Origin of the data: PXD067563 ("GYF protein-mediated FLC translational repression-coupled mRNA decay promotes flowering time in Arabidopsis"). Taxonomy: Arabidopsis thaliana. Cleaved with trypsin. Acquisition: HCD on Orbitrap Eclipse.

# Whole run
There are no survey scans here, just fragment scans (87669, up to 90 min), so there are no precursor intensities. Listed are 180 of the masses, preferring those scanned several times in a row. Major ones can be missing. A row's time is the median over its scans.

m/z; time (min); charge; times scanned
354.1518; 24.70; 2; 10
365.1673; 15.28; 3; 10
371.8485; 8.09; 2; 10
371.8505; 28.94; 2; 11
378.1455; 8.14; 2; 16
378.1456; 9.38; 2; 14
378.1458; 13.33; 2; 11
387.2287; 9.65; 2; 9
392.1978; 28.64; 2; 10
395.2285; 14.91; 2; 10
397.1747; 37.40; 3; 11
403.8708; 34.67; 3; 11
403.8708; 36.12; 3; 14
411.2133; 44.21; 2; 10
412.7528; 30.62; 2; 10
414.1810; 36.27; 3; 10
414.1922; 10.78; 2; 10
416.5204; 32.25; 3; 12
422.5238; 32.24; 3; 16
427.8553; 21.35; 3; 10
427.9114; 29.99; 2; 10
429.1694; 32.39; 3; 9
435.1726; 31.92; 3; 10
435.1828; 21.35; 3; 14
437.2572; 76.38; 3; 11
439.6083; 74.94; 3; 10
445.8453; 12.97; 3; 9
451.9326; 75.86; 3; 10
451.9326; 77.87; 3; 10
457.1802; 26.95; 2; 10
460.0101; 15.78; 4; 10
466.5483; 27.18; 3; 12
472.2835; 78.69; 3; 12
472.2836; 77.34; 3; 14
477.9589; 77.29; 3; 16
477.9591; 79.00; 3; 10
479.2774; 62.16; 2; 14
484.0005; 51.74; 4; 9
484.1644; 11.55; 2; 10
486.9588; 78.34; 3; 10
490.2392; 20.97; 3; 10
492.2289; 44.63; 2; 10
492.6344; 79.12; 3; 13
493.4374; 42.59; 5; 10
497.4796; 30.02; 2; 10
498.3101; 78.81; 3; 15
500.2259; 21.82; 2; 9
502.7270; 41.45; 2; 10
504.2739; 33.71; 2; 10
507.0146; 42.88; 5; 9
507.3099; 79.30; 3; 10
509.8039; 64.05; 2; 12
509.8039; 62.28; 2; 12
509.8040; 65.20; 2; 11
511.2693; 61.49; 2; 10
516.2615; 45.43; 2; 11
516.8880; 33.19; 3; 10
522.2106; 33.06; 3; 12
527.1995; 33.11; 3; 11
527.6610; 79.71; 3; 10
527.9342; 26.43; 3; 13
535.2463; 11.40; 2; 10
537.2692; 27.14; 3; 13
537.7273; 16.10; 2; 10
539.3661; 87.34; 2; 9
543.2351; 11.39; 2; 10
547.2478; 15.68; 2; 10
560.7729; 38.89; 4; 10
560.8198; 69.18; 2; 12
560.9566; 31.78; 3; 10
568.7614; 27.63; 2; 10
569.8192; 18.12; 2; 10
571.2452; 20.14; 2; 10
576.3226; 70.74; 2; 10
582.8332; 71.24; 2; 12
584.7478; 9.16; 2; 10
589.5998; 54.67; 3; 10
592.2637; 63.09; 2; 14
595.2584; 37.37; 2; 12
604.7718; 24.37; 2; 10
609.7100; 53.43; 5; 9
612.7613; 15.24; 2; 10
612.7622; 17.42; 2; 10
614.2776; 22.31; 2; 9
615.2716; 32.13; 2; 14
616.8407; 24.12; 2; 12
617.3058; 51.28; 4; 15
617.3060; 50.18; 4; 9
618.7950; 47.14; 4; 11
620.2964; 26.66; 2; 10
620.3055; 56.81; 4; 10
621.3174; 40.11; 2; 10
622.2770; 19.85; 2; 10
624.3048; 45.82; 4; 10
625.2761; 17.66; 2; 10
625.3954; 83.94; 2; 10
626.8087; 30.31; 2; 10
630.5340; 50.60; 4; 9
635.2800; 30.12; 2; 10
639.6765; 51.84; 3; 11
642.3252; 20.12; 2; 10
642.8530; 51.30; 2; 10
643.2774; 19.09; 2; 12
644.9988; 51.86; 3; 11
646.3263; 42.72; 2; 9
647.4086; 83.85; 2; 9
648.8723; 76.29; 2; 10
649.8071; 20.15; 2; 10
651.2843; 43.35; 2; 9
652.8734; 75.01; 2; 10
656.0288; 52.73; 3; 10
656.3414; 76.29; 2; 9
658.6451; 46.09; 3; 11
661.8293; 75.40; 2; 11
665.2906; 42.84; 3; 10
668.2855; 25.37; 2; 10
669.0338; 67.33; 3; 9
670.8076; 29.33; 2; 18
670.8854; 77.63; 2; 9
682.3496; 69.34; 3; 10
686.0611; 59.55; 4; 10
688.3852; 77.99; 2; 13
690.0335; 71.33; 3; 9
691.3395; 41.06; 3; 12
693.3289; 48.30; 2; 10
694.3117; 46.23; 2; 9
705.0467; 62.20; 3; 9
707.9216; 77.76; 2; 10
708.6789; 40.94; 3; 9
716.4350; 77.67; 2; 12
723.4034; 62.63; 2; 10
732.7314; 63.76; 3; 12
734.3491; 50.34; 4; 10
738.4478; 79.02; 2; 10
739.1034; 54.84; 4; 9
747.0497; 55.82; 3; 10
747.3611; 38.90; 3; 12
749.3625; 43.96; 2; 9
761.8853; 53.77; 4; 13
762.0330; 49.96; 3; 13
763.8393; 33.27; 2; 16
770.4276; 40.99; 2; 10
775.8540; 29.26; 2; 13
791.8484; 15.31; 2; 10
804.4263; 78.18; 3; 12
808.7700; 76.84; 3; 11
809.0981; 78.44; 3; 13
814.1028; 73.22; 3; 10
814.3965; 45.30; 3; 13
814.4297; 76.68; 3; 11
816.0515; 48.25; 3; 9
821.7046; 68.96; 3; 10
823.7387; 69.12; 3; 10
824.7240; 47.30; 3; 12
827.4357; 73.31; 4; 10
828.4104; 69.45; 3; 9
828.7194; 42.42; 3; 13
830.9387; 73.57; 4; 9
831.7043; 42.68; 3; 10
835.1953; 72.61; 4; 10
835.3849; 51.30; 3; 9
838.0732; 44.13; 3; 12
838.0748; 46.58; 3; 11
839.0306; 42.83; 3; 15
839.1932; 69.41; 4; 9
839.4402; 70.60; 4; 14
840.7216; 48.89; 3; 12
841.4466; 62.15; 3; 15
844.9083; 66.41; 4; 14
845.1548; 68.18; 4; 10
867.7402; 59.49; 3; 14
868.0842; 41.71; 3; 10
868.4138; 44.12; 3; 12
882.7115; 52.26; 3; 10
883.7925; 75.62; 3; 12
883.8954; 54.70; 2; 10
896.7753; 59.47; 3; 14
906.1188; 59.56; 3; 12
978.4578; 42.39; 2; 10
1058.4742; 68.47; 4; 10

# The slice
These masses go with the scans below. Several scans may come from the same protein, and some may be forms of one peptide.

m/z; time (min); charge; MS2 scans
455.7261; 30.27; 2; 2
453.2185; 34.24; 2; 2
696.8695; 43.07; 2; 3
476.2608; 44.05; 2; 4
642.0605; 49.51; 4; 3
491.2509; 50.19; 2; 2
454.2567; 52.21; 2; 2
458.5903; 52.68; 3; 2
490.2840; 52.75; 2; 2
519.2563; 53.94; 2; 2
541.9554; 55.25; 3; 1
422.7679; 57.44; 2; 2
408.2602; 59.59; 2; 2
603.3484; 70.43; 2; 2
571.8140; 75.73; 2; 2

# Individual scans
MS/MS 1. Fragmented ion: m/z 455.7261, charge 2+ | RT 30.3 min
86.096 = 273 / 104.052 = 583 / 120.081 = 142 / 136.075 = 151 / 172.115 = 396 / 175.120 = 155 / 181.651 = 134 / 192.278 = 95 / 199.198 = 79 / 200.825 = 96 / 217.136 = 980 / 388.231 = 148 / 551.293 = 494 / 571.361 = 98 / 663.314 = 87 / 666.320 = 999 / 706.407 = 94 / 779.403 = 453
Matches:
1) MLDYNVR, 0.99
Source protein: Farnesyl pyrophosphate synthase 1, mitochondrial (FPS1, Q09152) (or a close relative)
Interpreted peaks: 175.12 y1, 388.23 y3, 551.29 y4, 666.32 y5, 779.40 y6, 217.14 a2, 86.10 imm(L/I), 104.05 imm(M), 136.08 imm(Y)

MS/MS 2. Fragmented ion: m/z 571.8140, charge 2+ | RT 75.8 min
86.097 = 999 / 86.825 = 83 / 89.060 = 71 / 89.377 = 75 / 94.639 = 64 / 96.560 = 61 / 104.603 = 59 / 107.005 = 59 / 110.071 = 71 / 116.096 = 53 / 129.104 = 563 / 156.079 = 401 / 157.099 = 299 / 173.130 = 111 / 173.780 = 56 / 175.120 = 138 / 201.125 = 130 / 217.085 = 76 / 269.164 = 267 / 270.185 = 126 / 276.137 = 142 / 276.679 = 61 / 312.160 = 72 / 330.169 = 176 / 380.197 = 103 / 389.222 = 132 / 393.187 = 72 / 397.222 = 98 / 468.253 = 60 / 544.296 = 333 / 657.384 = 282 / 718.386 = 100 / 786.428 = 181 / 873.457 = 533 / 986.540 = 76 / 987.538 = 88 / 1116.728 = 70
Matches:
1) GVLSELFQLH, 0.99
Source protein: Acetyl-coenzyme A carboxylase carboxyl transferase subunit beta, chloroplastic (accD, P56765)
Interpreted peaks: 156.08 y1, 269.16 y2, 397.22 y3, 544.30 y4, 657.38 y5, 786.43 y6, 873.46 y7, 986.54 y8, 157.10 b2, 270.19 b3, 380.20 y3-NH3, 468.25 b5-H2O, 129.10 a2, 173.13 int(LS-CO), 201.13 int(LS), 217.09 int(SE), 276.14 int(FQ), 312.16 int(LSE-H2O), 330.17 int(LSE), 389.22 int(LFQ), 86.10 imm(L/I), 110.07 imm(H), 987.54 y8 iso1

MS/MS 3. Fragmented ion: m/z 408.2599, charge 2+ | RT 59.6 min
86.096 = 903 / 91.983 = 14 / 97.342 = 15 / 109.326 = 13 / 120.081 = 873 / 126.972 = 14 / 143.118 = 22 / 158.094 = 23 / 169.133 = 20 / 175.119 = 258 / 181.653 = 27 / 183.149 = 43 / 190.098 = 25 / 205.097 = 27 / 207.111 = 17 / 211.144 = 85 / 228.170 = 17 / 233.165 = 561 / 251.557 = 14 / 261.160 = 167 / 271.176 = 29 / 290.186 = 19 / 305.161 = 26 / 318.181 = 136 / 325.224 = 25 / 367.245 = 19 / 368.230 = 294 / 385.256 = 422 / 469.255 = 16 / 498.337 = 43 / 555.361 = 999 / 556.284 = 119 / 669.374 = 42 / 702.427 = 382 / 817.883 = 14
Matches:
1) LFGIPLR, 0.99
Source protein: Nicotinate phosphoribosyltransferase 2 (NAPRT2, Q84WV8) (or a close relative)
Interpreted peaks: 175.12 y1, 385.26 y3, 498.34 y4, 555.36 y5, 702.43 y6, 261.16 b2, 318.18 b3, 158.09 y1-NH3, 271.18 y2-NH3, 367.25 y3-H2O, 368.23 y3-NH3, 233.17 a2, 290.19 a3, 183.15 int(IP-CO), 205.10 int(FG), 211.14 int(IP), 86.10 imm(L/I), 120.08 imm(F)

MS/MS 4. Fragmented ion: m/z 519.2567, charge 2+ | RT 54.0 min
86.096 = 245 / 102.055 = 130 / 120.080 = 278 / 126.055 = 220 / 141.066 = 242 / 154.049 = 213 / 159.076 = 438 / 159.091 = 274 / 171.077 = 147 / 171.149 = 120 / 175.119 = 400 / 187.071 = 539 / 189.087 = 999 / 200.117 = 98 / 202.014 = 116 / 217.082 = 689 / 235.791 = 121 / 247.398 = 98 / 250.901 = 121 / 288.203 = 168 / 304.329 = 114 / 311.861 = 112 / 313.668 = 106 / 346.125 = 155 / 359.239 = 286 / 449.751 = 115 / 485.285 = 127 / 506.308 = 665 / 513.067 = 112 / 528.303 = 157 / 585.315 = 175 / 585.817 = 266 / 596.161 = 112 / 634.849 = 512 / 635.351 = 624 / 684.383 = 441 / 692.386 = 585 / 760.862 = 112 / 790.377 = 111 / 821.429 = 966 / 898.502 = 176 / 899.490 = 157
Matches:
1) SEEWFALR, 0.99
Source protein: YqaJ viral recombinase domain-containing protein (At1g67660, A0A178WQM0)
Interpreted peaks: 175.12 y1, 288.20 y2, 359.24 y3, 506.31 y4, 692.39 y5, 821.43 y6, 217.08 b2, 346.13 b3, 189.09 a2, 86.10 imm(L/I), 102.06 imm(E), 120.08 imm(F), 159.09 imm(W)

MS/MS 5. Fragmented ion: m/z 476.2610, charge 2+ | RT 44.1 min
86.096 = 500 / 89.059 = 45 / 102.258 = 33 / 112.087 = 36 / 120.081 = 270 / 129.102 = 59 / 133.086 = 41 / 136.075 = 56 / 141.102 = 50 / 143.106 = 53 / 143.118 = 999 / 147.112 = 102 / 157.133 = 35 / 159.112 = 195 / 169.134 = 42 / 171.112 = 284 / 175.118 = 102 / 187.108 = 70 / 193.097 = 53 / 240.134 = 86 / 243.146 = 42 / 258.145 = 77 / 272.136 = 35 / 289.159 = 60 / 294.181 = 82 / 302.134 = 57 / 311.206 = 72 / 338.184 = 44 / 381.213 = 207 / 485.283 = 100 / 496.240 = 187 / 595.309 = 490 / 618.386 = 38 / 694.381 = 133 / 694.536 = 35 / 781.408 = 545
Matches:
1) GLSVVDSFK, 0.99
Source protein: Farnesyl pyrophosphate synthase 1, mitochondrial (FPS1, Q09152)
Interpreted peaks: 147.11 y1, 294.18 y2, 381.21 y3, 496.24 y4, 595.31 y5, 694.38 y6, 781.41 y7, 171.11 b2, 258.15 b3, 129.10 y1-H2O, 240.13 b3-H2O, 143.12 a2, 159.11 int(SV-CO), 187.11 int(SV), 302.13 int(VDS), 86.10 imm(L/I), 120.08 imm(F)

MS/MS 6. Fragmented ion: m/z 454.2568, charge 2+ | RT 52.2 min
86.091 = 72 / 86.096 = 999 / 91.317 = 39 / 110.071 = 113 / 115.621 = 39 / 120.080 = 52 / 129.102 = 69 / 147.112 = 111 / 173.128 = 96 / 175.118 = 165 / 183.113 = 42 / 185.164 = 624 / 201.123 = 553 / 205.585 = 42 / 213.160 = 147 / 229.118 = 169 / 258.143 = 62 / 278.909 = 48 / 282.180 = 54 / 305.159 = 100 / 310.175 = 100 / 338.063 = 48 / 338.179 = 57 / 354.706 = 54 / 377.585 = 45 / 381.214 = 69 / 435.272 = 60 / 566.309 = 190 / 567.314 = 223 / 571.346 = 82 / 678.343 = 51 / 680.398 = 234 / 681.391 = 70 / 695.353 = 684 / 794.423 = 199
Matches:
1) IVEMLFR, 0.98
Source protein: Autophagy-related protein 18c (ATG18C, Q8GYD7) (or a close relative)
Interpreted peaks: 175.12 y1, 435.27 y3, 566.31 y4, 695.35 y5, 794.42 y6, 213.16 b2, 305.16 y2-NH3, 185.16 a2, 201.12 int(VE-CO), 229.12 int(VE), 86.10 imm(L/I), 120.08 imm(F)

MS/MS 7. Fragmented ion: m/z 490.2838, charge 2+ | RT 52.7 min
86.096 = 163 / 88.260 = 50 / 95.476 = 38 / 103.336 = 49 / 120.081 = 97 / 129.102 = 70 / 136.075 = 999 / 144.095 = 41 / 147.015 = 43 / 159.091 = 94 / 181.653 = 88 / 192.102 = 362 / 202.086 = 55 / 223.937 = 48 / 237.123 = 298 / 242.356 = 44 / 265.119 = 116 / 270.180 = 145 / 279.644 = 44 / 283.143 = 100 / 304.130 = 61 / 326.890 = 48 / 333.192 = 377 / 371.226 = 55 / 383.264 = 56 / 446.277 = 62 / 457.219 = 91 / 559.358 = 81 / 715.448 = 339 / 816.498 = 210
Matches:
1) YTGVLIWK, 0.99
Source protein: hypothetical protein (AT9943_LOCUS730, A0A7G2DS93)
Interpreted peaks: 333.19 y2, 446.28 y3, 559.36 y4, 715.45 y6, 816.50 y7, 265.12 b2, 129.10 y1-H2O, 304.13 b3-H2O, 237.12 a2, 270.18 int(GVL), 371.23 int(TGVL), 383.26 int(GVLI), 86.10 imm(L/I), 136.08 imm(Y), 159.09 imm(W)

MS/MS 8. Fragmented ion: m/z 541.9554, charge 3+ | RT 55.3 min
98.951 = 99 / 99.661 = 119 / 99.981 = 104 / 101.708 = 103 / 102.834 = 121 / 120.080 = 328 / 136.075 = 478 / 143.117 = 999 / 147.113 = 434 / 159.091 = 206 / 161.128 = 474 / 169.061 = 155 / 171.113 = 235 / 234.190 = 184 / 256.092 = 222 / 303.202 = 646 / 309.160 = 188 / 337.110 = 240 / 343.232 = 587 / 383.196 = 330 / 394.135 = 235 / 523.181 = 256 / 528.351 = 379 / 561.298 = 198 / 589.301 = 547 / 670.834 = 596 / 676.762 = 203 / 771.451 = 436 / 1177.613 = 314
Matches:
1) LGIYGSDFGWGKPVK, 0.99
Source protein: Malonyl-CoA:anthocyanidin 5-O-glucoside-6''-O-malonyltransferase (5MAT, Q9LJB4)
Interpreted peaks: 147.11 y1, 343.23 y3, 528.35 y5, 771.45 y7, 589.30 y11++, 670.83 y12++, 171.11 b2, 143.12 a2, 120.08 imm(F), 136.08 imm(Y), 159.09 imm(W)

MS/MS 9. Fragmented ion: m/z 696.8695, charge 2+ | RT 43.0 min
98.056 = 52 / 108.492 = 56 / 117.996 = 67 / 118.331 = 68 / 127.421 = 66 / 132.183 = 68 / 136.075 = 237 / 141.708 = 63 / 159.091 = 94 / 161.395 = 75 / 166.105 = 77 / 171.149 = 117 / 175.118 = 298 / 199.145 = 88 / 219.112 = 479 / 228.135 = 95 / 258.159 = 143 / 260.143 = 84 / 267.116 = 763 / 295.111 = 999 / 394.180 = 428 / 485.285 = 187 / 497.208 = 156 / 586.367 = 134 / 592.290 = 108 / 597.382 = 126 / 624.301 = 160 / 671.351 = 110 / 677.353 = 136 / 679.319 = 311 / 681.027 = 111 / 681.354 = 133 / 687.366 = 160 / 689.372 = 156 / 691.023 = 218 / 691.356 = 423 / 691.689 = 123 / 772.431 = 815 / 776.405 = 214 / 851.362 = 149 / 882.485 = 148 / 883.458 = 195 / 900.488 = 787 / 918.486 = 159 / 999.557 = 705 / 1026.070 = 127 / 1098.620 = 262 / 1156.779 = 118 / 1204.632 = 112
Matches:
1) YMVVQGEAGAVIR, 0.99
Source protein: Profilin-2 (PRF2, Q42418)
Interpreted peaks: 175.12 y1, 586.37 y6, 772.43 y8, 900.49 y9, 999.56 y10, 1098.62 y11, 295.11 b2, 394.18 b3, 882.49 y9-H2O, 883.46 y9-NH3, 267.12 a2, 171.15 int(VV-CO), 199.15 int(VV), 228.14 int(VQ), 136.08 imm(Y)

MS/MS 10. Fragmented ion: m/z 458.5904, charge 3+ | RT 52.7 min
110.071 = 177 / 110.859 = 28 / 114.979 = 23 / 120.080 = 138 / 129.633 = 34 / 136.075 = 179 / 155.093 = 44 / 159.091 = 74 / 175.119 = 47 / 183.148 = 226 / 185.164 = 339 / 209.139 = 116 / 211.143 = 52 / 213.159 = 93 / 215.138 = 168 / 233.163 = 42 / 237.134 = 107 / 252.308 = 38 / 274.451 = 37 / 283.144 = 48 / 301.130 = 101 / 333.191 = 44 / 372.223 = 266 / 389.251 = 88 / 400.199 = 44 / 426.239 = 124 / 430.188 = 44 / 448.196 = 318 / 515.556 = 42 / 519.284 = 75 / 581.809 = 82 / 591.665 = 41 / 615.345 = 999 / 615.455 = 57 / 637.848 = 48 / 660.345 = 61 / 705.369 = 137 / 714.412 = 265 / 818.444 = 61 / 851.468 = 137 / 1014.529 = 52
Matches:
1) VLFYHVPELTR, 0.99
Source protein: Malonyl-CoA:anthocyanidin 5-O-glucoside-6''-O-malonyltransferase (5MAT, Q9LJB4)
Interpreted peaks: 175.12 y1, 389.25 y3, 615.35 y5, 714.41 y6, 851.47 y7, 426.24 y7++, 1014.53 y8, 637.85 y10++, 213.16 b2, 660.35 b5, 372.22 y3-NH3, 185.16 a2, 209.14 int(HV-CO), 215.14 int(LT), 237.13 int(HV), 301.13 int(YH), 400.20 int(YHV), 448.20 int(FYH), 110.07 imm(H), 120.08 imm(F), 136.08 imm(Y)

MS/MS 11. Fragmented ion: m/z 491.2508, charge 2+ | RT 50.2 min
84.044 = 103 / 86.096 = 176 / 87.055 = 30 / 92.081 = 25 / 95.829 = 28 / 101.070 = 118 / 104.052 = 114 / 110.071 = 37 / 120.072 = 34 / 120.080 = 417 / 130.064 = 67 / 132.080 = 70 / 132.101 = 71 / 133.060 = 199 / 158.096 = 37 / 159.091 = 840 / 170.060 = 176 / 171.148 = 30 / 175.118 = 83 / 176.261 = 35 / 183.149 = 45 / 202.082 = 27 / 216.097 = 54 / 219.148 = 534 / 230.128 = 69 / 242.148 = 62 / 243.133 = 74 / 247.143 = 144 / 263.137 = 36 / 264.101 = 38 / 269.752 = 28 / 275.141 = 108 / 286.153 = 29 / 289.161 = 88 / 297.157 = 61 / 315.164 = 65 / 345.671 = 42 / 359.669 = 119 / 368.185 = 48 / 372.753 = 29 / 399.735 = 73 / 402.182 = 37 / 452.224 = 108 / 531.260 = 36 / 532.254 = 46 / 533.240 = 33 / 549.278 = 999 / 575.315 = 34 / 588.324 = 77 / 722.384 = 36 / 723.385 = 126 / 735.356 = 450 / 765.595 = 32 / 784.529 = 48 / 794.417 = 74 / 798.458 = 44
Matches:
1) FVWPYGGR, 0.99
Source protein: hypothetical protein (AT9943_LOCUS730, A0A7G2DS93)
Interpreted peaks: 175.12 y1, 289.16 y3, 452.22 y4, 549.28 y5, 275.14 y5++, 735.36 y6, 368.19 y6++, 247.14 b2, 532.25 y5-NH3, 359.67 y6-NH3++, 219.15 a2, 286.15 int(VW), 120.08 imm(F), 159.09 imm(W)

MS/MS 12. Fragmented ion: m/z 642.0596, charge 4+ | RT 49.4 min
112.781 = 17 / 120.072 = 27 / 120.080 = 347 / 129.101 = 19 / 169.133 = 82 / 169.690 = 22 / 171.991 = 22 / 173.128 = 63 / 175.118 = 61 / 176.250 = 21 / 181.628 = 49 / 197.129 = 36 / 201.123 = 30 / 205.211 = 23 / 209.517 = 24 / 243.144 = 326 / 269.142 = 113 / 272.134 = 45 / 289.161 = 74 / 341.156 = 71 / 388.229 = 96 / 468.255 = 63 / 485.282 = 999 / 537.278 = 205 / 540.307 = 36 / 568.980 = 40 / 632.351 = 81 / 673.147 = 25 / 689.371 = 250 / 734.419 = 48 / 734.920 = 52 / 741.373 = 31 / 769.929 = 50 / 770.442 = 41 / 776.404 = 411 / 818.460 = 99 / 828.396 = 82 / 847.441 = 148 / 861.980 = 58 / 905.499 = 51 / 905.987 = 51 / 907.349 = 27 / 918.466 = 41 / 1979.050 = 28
Matches: not identified

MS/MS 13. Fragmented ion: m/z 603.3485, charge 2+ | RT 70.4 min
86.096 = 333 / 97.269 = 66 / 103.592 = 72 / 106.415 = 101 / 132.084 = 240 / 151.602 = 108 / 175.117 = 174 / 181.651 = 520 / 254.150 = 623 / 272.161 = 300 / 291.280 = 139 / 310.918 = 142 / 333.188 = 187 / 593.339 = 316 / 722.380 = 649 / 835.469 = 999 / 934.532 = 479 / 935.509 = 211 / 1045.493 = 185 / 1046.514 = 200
Matches:
1) GTLVLEFLGTR, 0.99
Source protein: Protein RISC-INTERACTING CLEARING 3'-5' EXORIBONUCLEASE 2 (RICE2, Q9FNG3)
Interpreted peaks: 175.12 y1, 333.19 y3, 593.34 y5, 722.38 y6, 835.47 y7, 934.53 y8, 272.16 b3, 254.15 b3-H2O, 86.10 imm(L/I)

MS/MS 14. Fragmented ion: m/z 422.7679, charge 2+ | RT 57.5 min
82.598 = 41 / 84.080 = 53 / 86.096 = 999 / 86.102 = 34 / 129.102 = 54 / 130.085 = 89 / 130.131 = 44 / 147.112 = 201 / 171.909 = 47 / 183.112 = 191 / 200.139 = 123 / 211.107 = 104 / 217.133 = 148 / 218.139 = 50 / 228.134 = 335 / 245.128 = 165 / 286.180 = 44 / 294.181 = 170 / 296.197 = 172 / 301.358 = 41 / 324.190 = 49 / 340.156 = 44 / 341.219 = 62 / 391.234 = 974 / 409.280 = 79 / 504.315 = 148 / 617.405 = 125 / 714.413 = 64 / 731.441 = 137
Matches:
1) LNILPFK, 0.99
Source protein: ATP sulfurylase 4, chloroplastic (APS4, Q9S7D8)
Interpreted peaks: 147.11 y1, 294.18 y2, 391.23 y3, 504.32 y4, 617.41 y5, 731.44 y6, 228.13 b2, 341.22 b3, 129.10 y1-H2O, 130.09 y1-NH3, 714.41 y6-NH3, 211.11 b2-NH3, 324.19 b3-NH3, 200.14 a2, 217.13 int(PF-CO), 245.13 int(PF), 84.08 imm(K-NH3), 86.10 imm(L/I)

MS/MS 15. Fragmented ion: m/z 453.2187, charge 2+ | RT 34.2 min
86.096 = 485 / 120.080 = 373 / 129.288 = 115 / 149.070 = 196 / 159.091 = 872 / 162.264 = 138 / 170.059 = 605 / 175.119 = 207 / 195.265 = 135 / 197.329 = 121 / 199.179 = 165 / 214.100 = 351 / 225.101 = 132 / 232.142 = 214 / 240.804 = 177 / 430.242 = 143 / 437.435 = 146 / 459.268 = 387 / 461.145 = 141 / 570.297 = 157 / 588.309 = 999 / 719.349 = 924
Matches:
1) WMENLGR, 0.99
Source protein: Protein transport protein SEC23 A (SEC23A, Q84WV4)
Interpreted peaks: 175.12 y1, 232.14 y2, 459.27 y4, 588.31 y5, 719.35 y6, 570.30 y5-H2O, 86.10 imm(L/I), 159.09 imm(W)

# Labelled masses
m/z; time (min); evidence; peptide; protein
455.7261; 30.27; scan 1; MLDYNVR; FPS1 (or a close relative)
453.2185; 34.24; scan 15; WMENLGR; SEC23A
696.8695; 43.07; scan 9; YMVVQGEAGAVIR; PRF2
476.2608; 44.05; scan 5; GLSVVDSFK; FPS1
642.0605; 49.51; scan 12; unassigned; -
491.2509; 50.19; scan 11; FVWPYGGR; hypothetical protein (A0A7G2DS93)
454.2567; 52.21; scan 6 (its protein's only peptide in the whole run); IVEMLFR; ATG18C (or a close relative) (rests on one peptide)
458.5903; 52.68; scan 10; VLFYHVPELTR; 5MAT
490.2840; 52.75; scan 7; YTGVLIWK; hypothetical protein (A0A7G2DS93)
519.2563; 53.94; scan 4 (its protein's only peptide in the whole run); SEEWFALR; YqaJ viral recombinase domain-containing protein (A0A178WQM0) (rests on one peptide)
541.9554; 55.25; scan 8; LGIYGSDFGWGKPVK; 5MAT
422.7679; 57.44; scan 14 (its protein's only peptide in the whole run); LNILPFK; APS4 (rests on one peptide)
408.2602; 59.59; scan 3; LFGIPLR; NAPRT2 (or a close relative)
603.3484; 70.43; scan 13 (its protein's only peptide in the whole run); GTLVLEFLGTR; RICE2 (rests on one peptide)
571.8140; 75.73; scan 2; GVLSELFQLH; accD

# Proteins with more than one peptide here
- Scans 1 and 5: 2 peptides of Farnesyl pyrophosphate synthase 1, mitochondrial (FPS1, Q09152). These scans cover residues 80-86 and 93-101 of its 384 residues. 1 of the peptides could also come from a close relative.
- Scans 7 and 11: 2 peptides of hypothetical protein (AT9943_LOCUS730, A0A7G2DS93). These scans cover residues 25-32 and 1123-1130 of its 1419 residues.
- Scans 8 and 10: 2 peptides of Malonyl-CoA:anthocyanidin 5-O-glucoside-6''-O-malonyltransferase (5MAT, Q9LJB4). These scans cover residues 44-54 and 388-402 of its 449 residues.